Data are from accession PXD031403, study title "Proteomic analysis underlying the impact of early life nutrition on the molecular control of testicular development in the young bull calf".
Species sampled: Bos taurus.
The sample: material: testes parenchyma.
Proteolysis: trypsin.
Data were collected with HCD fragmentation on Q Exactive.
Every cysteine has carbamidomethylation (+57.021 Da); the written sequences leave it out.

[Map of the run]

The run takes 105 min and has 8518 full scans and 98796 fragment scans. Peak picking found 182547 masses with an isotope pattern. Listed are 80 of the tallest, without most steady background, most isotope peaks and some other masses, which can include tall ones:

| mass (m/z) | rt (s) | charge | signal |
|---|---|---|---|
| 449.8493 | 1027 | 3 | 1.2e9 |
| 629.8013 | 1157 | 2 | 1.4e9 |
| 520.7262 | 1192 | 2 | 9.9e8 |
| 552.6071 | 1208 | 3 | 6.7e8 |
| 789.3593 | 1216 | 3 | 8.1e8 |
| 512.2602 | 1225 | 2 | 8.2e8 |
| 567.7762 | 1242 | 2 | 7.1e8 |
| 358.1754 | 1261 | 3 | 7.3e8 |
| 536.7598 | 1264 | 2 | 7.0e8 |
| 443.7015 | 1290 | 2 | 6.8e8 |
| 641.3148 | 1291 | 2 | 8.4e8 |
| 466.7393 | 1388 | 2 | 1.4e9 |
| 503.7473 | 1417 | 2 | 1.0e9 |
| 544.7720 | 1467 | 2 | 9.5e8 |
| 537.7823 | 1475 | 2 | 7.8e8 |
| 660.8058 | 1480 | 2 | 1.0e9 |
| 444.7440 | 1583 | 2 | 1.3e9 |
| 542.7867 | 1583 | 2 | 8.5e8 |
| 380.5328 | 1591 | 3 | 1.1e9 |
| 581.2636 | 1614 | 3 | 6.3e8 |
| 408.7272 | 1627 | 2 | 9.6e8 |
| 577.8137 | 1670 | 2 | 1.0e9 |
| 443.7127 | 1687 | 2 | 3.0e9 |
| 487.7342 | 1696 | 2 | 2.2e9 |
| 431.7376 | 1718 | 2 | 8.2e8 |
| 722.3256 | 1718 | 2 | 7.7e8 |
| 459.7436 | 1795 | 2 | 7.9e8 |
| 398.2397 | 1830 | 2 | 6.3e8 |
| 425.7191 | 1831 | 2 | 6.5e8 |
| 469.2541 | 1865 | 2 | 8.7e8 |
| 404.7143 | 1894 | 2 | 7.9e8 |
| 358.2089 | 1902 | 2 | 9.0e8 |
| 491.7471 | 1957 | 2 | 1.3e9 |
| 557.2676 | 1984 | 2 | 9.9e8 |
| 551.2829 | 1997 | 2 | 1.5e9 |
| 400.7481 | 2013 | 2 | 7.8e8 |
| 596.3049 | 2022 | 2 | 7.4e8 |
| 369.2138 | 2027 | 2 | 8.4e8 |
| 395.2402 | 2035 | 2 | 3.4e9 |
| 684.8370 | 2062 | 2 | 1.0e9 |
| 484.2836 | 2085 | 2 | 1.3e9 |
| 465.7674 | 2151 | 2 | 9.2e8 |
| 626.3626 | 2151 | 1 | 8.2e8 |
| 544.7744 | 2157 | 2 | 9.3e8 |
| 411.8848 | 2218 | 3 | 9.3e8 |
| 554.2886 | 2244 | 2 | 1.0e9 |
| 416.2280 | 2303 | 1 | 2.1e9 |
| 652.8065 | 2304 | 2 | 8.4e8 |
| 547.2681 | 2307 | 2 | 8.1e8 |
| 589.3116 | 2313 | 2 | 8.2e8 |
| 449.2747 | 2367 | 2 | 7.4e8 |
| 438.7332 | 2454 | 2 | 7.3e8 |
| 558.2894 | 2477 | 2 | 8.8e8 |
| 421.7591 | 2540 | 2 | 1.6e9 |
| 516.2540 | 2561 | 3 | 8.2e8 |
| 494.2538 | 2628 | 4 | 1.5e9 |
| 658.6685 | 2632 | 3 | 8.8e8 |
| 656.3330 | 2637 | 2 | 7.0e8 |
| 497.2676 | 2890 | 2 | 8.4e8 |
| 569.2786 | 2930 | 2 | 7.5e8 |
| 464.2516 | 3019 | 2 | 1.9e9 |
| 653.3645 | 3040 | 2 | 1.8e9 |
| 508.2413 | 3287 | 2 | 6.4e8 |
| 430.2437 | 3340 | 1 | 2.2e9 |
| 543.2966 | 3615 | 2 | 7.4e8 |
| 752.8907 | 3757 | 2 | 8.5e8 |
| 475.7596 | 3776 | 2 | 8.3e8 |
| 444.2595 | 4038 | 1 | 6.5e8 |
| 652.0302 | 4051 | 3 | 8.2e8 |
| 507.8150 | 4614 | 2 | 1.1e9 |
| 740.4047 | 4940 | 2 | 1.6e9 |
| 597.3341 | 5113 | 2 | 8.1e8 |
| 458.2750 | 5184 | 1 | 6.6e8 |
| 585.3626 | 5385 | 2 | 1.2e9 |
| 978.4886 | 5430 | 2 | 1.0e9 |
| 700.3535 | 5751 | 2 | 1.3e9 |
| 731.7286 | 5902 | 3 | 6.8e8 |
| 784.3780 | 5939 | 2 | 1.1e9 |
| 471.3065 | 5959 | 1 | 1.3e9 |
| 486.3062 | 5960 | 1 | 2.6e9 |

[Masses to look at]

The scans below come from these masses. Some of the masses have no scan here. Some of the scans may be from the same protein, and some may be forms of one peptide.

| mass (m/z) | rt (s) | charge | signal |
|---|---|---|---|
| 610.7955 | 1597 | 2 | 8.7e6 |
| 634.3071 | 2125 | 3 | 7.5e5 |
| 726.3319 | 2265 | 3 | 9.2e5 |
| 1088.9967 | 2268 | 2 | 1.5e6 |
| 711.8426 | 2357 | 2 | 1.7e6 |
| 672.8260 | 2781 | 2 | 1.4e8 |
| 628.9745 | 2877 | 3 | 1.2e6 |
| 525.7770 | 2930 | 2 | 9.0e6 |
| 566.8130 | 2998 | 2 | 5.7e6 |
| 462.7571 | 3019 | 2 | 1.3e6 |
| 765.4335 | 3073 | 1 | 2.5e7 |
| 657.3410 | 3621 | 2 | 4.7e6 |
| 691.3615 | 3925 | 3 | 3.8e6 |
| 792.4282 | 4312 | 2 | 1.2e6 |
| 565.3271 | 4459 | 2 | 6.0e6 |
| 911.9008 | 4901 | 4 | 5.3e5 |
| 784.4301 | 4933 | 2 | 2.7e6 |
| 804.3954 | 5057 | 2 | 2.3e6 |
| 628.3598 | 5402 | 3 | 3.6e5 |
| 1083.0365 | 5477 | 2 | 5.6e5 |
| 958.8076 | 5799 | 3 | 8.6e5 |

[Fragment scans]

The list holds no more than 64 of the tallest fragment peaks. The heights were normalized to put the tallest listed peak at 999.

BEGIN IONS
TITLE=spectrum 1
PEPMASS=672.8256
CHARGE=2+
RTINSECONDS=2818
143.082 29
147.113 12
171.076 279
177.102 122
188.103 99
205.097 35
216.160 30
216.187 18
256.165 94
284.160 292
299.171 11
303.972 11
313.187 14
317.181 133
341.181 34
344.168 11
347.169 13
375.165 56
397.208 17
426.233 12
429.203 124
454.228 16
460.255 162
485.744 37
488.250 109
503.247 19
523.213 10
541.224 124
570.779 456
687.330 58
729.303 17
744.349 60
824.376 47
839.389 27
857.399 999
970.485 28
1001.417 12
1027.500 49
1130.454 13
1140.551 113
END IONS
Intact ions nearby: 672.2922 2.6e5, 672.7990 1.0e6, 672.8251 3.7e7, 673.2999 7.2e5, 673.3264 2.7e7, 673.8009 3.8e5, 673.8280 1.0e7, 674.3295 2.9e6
Fragment ions: no ion series assigned
Peptide candidates: none found

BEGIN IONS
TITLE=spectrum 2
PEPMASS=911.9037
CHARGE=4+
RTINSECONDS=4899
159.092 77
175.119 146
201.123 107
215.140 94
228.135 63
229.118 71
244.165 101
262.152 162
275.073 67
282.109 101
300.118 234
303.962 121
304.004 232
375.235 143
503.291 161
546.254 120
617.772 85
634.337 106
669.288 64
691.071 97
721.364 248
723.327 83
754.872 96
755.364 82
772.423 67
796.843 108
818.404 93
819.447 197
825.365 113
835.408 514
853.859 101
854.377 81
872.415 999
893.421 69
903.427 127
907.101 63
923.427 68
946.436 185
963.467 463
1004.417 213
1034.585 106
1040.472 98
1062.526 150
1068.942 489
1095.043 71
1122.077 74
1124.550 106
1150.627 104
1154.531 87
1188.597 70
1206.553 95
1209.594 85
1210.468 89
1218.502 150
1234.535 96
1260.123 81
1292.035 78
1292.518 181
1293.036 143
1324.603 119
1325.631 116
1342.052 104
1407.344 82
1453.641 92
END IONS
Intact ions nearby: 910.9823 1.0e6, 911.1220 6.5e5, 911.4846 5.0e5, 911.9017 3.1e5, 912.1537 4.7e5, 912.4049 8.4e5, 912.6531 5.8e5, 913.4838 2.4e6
Fragment ions:
ion	m/z
W immonium	159.092
y1	175.119
internal LS	201.123
internal NL	228.135
y2	262.152
internal PSD-H2O	282.109
internal PSD	300.118
y3	375.235
y4	503.291
internal PSDFV	546.254
b10^2	617.772
y5	634.337
y6	721.364
b12-H2O^2	723.327
y13^2	754.872
b13^2	796.843
b14^2	825.365
y7	835.408
b15^2	853.859
y8-NH3	946.436
y8	963.467
b17^2	1004.417
y9	1062.526
b18^2	1068.942
y10	1209.594
b21^2	1218.502
b10	1234.535
b22^2	1292.035
Peptide candidates: {"GGYHYYHNLETQEGGWDEPSDFVQNSMQLSR": "99%"}

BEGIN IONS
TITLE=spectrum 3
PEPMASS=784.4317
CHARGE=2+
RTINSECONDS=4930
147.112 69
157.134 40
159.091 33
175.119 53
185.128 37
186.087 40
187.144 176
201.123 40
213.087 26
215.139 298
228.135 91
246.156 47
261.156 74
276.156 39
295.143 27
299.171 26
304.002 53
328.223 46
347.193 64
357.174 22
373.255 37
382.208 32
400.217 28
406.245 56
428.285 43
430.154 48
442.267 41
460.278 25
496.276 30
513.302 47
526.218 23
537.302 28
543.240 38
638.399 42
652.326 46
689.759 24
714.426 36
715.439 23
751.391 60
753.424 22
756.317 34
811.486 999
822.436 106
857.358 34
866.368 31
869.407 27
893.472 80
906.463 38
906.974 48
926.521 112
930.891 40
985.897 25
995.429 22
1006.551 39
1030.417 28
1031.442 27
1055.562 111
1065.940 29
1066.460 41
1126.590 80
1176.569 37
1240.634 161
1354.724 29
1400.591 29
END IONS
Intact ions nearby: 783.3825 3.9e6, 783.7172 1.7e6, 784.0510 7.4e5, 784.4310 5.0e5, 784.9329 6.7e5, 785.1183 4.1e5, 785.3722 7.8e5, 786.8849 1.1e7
Fragment ions:
ion	m/z
y1	175.119
internal NA	186.087
a2	187.144
internal DP	213.087
b2	215.139
internal IN	228.135
internal INA	299.171
b3	328.223
y3	373.255
y7^2	406.245
internal NAED	430.154
b4	442.267
b5-NH3	496.276
b5	513.302
y6	714.426
y7	811.486
y8	926.521
y9	1055.562
y10	1126.590
y11	1240.634
Peptide candidates: {"TLINAEDPPMIVVR": "99%"}

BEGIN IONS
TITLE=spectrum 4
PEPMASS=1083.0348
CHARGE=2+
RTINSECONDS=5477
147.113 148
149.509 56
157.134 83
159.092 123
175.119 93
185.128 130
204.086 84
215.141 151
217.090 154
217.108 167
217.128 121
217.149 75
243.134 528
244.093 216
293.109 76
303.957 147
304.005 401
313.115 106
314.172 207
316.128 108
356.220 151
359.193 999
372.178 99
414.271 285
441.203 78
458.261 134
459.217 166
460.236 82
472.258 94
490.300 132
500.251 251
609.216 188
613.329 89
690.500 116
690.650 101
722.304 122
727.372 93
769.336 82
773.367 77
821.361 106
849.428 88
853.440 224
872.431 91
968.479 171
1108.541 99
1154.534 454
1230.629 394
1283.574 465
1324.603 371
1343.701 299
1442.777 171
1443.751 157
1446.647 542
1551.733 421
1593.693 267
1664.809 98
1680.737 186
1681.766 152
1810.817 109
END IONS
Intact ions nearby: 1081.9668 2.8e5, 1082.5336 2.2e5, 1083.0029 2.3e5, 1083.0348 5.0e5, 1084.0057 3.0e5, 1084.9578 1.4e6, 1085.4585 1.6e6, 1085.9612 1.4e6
Fragment ions:
ion	m/z
y1	147.113
b2	244.093
b3-H2O	313.115
y3	359.193
y4	458.261
b5	609.216
b6	722.304
b7	821.361
y12	1343.701
y13	1442.777
Peptide candidates: {"NESYDIVISNCAINLVPDK picked at isotope +1": "99%"}

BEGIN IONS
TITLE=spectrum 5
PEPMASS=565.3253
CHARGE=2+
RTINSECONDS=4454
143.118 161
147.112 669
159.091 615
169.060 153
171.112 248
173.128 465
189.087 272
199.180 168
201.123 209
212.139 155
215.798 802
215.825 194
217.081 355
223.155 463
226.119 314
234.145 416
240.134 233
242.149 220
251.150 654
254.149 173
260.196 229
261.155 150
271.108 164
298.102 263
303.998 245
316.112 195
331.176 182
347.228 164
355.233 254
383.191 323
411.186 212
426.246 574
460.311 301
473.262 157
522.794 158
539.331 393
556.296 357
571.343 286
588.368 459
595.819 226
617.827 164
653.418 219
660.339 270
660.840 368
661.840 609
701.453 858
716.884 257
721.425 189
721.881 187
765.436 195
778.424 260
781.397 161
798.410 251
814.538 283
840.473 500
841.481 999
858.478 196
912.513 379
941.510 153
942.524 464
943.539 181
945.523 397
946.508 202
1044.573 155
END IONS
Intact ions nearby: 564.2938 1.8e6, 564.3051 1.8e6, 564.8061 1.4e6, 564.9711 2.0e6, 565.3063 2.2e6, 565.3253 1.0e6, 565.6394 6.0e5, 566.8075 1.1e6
Fragment ions:
ion	m/z
y1	147.112
b2-H2O	169.060
y2	234.145
b3-H2O	298.102
b3	316.112
y3	347.228
internal IIQ	355.233
b4-H2O	411.186
y4	460.311
y5-NH3	571.343
y5	588.368
y6	701.453
y7	814.538
Peptide candidates: {"EGEIIQLISK": "99%"}

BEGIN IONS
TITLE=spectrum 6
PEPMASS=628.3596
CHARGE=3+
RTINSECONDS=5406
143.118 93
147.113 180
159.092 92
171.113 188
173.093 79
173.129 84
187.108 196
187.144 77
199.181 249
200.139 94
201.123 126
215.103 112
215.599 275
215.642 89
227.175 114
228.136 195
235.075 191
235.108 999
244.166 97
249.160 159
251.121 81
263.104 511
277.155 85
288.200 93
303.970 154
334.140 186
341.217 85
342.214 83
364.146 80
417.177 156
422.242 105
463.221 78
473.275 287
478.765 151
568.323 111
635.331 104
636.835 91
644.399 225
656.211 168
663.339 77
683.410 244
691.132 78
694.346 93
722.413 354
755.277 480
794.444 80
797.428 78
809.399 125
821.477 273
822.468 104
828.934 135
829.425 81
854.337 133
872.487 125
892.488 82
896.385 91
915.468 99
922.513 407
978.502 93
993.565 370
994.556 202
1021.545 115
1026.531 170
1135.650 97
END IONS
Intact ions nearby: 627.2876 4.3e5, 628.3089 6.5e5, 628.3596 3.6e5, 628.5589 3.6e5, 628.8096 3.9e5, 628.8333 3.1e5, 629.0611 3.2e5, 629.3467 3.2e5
Fragment ions:
ion	m/z
y1	147.113
a2	173.129
b2	201.123
y4-H2O^2	228.136
y6^2	342.214
y4	473.275
y11^2	568.323
b6	635.331
y6	683.410
y7-NH3	794.444
y11	1135.650
Peptide candidates: {"ISTYGLLPGGIQPLPQTK": "90%"}
Likely co-fragmented peptide: DFATVYVEAIK (2+, m/z 628.33): b2 263.104, b3 334.140, y6 722.413, y7 821.477, y9 993.565

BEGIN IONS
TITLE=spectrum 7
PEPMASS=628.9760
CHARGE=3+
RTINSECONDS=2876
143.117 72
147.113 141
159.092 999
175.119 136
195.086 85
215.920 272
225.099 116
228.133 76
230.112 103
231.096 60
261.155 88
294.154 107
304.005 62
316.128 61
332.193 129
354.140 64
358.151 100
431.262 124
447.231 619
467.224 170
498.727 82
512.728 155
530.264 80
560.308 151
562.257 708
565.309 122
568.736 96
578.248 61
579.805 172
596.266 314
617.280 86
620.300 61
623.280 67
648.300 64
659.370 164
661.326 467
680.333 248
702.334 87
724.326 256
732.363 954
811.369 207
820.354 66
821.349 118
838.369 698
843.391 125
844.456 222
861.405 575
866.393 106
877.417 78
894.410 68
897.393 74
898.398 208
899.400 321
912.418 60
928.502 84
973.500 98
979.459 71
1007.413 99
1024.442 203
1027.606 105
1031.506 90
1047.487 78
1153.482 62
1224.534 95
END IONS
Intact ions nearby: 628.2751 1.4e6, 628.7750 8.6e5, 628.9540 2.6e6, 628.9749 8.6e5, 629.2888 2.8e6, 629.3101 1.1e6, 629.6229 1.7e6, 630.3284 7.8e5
Fragment ions:
ion	m/z
y1	147.113
b2	195.086
y2	261.155
b3	294.154
y3	332.193
y4	431.262
y5	560.308
b6	565.309
y6	659.370
b7	680.333
b8	811.369
y8	844.456
b17-NH3^2	861.405
b9-H2O	894.410
b9	912.418
y9	973.500
Peptide candidates: {"GHVTGIDMTEGQVEVANK": "99%"}
Likely co-fragmented peptide: HSELEQNWEAVDGSQR (3+, m/z 628.95): y1 175.119, b2 225.099, b3 354.140, y4 447.231, b4 467.224, y5 562.257, b5 596.266, y6 661.326, b6 724.326, y7 732.363, b7 838.369, b8 1024.442, y9 1047.487, b9 1153.482, b10 1224.534

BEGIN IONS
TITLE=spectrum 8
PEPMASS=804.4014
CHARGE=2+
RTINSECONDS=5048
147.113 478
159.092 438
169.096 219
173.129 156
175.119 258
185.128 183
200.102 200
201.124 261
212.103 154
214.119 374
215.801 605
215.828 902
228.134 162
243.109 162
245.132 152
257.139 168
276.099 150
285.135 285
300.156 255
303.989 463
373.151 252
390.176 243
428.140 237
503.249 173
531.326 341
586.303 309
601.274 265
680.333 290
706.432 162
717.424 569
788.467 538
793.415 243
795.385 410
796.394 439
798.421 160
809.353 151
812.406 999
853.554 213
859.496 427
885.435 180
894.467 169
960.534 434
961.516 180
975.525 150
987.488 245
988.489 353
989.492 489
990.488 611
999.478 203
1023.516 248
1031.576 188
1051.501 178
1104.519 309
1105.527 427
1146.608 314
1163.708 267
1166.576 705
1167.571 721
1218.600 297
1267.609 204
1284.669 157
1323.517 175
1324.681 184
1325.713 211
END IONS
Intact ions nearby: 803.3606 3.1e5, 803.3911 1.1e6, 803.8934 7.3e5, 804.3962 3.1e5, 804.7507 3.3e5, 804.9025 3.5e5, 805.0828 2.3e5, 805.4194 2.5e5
Fragment ions:
ion	m/z
W immonium	159.092
y1	175.119
b3	214.119
internal ALD	300.156
y4	586.303
b8	796.394
y6	812.406
y8-H2O	1051.501
y9	1166.576
y9 isotope	1167.571
Peptide candidates: {"AAALDPAWPEPWQR": "90%"}

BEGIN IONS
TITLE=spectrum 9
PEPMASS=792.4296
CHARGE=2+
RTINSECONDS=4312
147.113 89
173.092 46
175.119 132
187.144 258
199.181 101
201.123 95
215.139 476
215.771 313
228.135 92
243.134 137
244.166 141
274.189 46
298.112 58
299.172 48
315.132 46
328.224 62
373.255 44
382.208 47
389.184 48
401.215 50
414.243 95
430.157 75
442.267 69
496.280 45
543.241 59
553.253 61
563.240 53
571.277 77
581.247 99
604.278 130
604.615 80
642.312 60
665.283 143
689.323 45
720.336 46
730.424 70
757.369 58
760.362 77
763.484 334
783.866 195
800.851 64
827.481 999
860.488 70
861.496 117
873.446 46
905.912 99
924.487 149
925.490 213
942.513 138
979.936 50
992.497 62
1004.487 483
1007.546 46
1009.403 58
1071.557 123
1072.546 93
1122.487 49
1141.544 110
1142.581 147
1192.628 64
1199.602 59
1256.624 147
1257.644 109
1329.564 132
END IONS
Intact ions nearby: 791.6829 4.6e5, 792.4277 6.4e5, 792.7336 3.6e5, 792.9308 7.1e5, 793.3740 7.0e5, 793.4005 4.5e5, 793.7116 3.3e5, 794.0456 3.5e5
Against scan 3, the neutral mass is about 16.00 Da heavier. The peaks in common include scan 3's b2, b3, b4, y1 and y3. Moved by the same mass, divided by the ion's charge: scan 3's y6 to 730.424, y7 to 827.481, y7^2 to 414.243, y8 to 942.513, y9 to 1071.557.
Fragment ions:
ion	m/z
y1	175.119
a2	187.144
b2	215.139
internal IN	228.135
y2	274.189
internal INA	299.172
internal NAE	315.132
b3	328.224
y3	373.255
y7^2	414.243
internal NAED	430.157
b4	442.267
b5-NH3	496.280
y6	730.424
b7	757.369
y7-CH4SO	763.484
y7	827.481
y8-H2O	924.487
y8-NH3	925.490
y8	942.513
y9-CH4SO	1007.546
y9	1071.557
y10	1142.581
y11-CH4SO	1192.628
y11	1256.624
Peptide candidates: {"TLINAEDPPM(ox)IVVR": "99%"}
Likely co-fragmented peptide: EWQHPDLFMPER (2+, m/z 792.87): y3 401.215, b4 581.247, y8 1004.487, y9 1141.544

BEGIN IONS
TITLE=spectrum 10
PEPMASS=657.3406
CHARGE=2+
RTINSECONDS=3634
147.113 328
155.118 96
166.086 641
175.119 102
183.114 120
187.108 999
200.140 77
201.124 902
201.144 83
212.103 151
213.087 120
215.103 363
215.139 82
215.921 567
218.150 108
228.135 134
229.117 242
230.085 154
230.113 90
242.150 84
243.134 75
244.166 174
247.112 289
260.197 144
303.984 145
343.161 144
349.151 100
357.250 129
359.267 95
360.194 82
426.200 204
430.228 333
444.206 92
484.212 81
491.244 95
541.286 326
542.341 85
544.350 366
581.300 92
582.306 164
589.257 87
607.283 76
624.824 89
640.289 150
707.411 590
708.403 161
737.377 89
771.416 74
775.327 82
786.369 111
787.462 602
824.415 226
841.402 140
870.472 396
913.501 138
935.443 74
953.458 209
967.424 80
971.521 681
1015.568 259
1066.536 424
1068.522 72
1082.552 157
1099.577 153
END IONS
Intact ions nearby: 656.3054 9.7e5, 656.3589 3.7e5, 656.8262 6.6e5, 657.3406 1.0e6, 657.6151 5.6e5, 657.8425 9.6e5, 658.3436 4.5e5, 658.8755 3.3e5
Fragment ions:
ion	m/z
y1	147.113
a2	187.108
b2	215.103
y2	260.197
b3	343.161
internal YGQ	349.151
y3	359.267
b4-H2O	426.200
b4	444.206
y9-H2O^2	541.286
y5	544.350
b5-H2O	589.257
y6	707.411
y7	870.472
y8	971.521
y9-NH3	1082.552
y9	1099.577
Peptide candidates: {"DVQTYYGQVLK": "99%"}

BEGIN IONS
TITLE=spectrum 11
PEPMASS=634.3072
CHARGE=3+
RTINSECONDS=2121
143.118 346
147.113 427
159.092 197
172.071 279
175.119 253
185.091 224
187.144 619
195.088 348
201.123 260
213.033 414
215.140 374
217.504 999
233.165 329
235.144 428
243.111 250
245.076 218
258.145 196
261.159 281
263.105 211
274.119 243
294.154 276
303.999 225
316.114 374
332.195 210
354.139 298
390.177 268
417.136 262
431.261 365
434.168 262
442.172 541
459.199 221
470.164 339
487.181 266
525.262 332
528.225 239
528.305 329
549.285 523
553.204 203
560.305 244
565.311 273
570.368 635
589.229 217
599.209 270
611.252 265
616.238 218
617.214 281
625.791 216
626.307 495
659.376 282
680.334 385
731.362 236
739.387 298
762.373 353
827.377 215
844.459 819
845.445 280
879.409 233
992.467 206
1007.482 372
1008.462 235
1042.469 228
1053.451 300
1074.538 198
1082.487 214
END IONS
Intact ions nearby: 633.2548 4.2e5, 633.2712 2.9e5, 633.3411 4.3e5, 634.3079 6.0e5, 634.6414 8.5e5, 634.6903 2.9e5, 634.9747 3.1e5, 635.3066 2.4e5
Compared with scan 7, the neutral mass is about 15.99 Da heavier. The peaks in common include that scan's b7, y1, y2, y3, y4, y5, y6 and y8. Moved by the same mass: scan 7's b8 to 827.377.
Fragment ions:
ion	m/z
y1	147.113
b2	195.088
internal VTG	258.145
y2	261.159
b3	294.154
y3	332.195
y4	431.261
y5	560.305
b6	565.311
y6	659.376
b7	680.334
b8	827.377
y8	844.459
y10	1074.538
Peptide candidates: {"GHVTGIDM(ox)TEGQVEVANK": "99%"}

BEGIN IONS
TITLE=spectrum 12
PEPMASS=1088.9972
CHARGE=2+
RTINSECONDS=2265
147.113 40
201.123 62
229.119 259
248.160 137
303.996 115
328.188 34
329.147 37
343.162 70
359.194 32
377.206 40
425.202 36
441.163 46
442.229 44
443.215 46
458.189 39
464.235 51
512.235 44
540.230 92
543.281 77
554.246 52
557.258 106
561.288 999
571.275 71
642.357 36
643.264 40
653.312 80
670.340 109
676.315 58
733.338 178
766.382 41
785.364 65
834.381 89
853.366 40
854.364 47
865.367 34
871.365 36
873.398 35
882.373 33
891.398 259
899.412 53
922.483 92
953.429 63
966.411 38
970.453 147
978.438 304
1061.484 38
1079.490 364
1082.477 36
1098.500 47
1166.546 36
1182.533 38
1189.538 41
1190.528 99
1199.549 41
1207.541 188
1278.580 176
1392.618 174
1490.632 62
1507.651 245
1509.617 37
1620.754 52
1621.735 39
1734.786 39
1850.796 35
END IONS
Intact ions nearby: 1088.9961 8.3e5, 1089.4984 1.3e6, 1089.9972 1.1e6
Fragment ions:
ion	m/z
y1	147.113
a2	201.123
b2	229.119
y2	248.160
b3	328.188
internal VDN	329.147
internal DNL	343.162
y3-H2O	359.194
y3	377.206
b4-H2O	425.202
internal VDNL	442.229
b4	443.215
internal EVDN	458.189
y4	464.235
b5-NH3	540.230
y5-H2O	543.281
b5	557.258
y5	561.288
b6-NH3	653.312
b6	670.340
y6	676.315
y7	733.338
b7	785.364
y8	834.381
y9-H2O	873.398
b8-NH3	882.373
y9	891.398
b8	899.412
b9-NH3	953.429
b9	970.453
y10	978.438
y11-H2O	1061.484
y11	1079.490
b10	1098.500
b11-NH3	1182.533
y12-H2O	1189.538
y12-NH3	1190.528
b11	1199.549
y12	1207.541
y13	1278.580
y14	1392.618
y15-NH3	1490.632
y15	1507.651
y16	1620.754
y17	1734.786
Peptide candidates: {"VEVDNLDNAQTSGTGDPSETK": "99%"}

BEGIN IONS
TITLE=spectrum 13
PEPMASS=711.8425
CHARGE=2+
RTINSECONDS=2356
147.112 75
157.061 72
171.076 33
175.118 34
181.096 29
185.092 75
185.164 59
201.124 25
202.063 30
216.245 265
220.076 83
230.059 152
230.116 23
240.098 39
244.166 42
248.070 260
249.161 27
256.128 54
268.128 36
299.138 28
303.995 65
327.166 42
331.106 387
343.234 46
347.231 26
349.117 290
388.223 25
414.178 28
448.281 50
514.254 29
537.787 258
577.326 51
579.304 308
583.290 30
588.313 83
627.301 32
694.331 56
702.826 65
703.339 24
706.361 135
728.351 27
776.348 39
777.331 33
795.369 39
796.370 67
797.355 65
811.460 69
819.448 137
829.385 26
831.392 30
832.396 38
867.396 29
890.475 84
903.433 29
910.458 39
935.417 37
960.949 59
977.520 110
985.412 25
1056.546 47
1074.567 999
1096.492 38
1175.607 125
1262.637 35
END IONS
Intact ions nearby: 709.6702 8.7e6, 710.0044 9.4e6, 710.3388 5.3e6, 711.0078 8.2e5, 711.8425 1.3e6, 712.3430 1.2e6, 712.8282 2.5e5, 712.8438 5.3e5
Fragment ions:
ion	m/z
y1	147.112
internal PS	185.092
internal TV	201.124
a2	220.076
b2-H2O	230.059
b2	248.070
internal PSA	256.128
b3-H2O	331.106
y3	347.231
b3	349.117
y4	448.281
y10^2	537.787
y5	577.326
y11-H2O^2	579.304
y11^2	588.313
internal PSALEE	627.301
precursor-H2O^2	702.826
precursor-NH3^2	703.339
y6	706.361
y7	819.448
y8	890.475
y9	977.520
y10-H2O	1056.546
y10	1074.567
y11	1175.607
y12	1262.637
Peptide candidates: {"CSTPSALEETTVK": "99%"}

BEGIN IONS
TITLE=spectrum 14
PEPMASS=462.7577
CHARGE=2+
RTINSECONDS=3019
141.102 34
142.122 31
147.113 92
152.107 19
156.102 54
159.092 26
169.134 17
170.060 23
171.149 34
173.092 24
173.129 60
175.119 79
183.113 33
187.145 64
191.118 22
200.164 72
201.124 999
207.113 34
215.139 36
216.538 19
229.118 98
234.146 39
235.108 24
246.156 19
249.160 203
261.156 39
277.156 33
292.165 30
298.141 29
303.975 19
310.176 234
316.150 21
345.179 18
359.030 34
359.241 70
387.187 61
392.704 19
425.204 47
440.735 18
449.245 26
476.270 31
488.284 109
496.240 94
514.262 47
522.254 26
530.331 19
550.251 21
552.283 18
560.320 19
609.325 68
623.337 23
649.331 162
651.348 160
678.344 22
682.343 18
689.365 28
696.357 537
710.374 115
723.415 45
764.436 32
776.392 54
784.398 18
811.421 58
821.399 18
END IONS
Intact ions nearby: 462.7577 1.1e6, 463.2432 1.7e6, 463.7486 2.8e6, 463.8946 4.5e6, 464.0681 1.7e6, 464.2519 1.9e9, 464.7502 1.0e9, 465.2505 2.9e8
Fragment ions:
ion	m/z
y1	147.113
a2	187.145
b2	215.139
y2	234.146
y3-H2O	345.179
b4	449.245
y4	476.270
y5	623.337
y6	710.374
y7	811.421
Peptide candidates: {"LTSFLESK": "90%"}
Likely co-fragmented peptide: DISLADYK (2+, m/z 462.74): b2 229.118, y2 310.176, b3 316.150, y3 425.204, y4 496.240, y5 609.325, y6 696.357

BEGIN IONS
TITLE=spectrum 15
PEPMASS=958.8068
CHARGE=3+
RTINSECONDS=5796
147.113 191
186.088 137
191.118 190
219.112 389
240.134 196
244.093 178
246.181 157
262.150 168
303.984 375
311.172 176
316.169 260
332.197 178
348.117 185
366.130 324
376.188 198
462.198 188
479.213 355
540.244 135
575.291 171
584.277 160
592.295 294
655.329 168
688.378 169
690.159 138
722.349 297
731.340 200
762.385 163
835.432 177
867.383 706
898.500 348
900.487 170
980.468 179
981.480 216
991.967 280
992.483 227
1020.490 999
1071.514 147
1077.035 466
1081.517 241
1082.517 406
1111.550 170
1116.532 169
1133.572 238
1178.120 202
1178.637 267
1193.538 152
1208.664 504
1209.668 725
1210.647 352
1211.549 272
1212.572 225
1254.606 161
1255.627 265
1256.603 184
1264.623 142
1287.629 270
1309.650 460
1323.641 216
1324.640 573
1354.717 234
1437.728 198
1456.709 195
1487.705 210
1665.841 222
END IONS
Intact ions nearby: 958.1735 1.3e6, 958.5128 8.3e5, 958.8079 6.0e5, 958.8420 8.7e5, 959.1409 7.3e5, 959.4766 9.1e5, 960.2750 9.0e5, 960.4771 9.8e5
Fragment ions:
ion	m/z
y1	147.113
a2	191.118
b2	219.112
y2	246.181
internal DFL	376.188
b4	462.198
y12^2	655.329
b6	722.349
b7	835.432
y19^2	1020.490
y20^2	1077.035
y10	1111.550
y21^2	1133.572
y23-H2O^2	1255.627
y23^2	1264.623
y12	1309.650
y13	1456.709
Peptide candidates: {"FAQDFLIGPDGEKFPTCGAYTALEVK": "99%"}

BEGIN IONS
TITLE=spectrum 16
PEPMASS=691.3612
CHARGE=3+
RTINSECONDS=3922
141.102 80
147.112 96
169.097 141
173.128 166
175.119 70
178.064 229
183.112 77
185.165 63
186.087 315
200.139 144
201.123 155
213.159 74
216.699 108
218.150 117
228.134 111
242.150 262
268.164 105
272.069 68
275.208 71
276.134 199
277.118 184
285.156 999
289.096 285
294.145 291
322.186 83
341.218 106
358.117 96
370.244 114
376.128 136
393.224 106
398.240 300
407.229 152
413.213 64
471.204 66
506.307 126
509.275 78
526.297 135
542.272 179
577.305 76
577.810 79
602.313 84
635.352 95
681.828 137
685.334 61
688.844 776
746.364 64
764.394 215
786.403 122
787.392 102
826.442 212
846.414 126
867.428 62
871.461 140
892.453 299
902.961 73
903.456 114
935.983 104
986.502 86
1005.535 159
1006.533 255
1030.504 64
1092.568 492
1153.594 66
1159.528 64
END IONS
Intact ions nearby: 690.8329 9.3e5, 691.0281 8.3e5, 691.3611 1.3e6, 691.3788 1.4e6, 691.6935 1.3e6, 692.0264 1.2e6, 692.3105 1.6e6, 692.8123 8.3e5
Fragment ions:
ion	m/z
a2	141.102
y1	147.112
b2	169.097
y2-H2O	200.139
y2-NH3	201.123
y2	218.150
b3	268.164
y13^2	688.844
y14^2	746.364
y16^2	846.414
y17^2	902.961
y17^2 isotope	903.456
Peptide candidates: {"APVLSIDPPVHEGEQGIDAK": "90%"}

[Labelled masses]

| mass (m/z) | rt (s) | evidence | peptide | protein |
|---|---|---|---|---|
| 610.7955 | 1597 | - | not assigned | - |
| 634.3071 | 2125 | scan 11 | GHVTGIDM(ox)TEGQVEVANK | AS3MT |
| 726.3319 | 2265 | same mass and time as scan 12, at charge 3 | VEVDNLDNAQTSGTGDPSETK | RSF1 |
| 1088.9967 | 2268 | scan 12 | VEVDNLDNAQTSGTGDPSETK | RSF1 |
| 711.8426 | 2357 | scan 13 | CSTPSALEETTVK | RSF1 |
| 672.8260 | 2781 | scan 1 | not assigned | - |
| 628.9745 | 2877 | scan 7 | GHVTGIDMTEGQVEVANK | AS3MT |
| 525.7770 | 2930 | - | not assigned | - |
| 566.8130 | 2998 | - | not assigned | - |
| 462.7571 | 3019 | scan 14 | LTSFLESK | TTC5 |
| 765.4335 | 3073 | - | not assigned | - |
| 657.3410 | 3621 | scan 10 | DVQTYYGQVLK | AS3MT |
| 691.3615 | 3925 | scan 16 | APVLSIDPPVHEGEQGIDAK | EDC3 |
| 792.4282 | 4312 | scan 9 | TLINAEDPPM(ox)IVVR | IQGAP1 |
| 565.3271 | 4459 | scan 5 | EGEIIQLISK | CD2AP |
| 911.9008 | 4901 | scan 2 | GGYHYYHNLETQEGGWDEPSDFVQNSMQLSR | IQGAP1 |
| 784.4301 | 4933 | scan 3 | TLINAEDPPMIVVR | IQGAP1 |
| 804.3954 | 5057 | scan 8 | AAALDPAWPEPWQR | TTC5 |
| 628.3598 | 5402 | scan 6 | ISTYGLLPGGIQPLPQTK | CD2AP |
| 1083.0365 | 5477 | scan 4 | NESYDIVISNCAINLVPDK picked at isotope +1 | AS3MT |
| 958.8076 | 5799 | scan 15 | FAQDFLIGPDGEKFPTCGAYTALEVK | AS3MT |

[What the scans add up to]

- Scans 2, 3 and 9: 2 peptides of Ras GTPase-activating-like protein IQGAP1 (IQGAP1, A0A3Q1MIB0). These scans cover residues 692-722 and 857-870 of its 1657 residues.
- Scans 4, 7, 10, 11 and 15: 4 peptides of Arsenite methyltransferase (AS3MT, Q58DQ0). These scans cover residues 12-22, 96-113, 146-164 and 315-340 of its 374 residues.
- Scans 5 and 6: 2 peptides of CD2-associated protein (CD2AP, A0A3Q1N369). These scans cover residues 85-102 and 292-301 of its 637 residues.
- Scans 8 and 14: 2 peptides of Tetratricopeptide repeat protein 5 (TTC5, Q0P5H9). These scans cover residues 250-263 and 274-281 of its 440 residues.
- Scans 12 and 13: 2 peptides of Remodeling and spacing factor 1 (RSF1, A0AAA9T3P5). These scans cover residues 309-321 and 713-733 of its 1473 residues.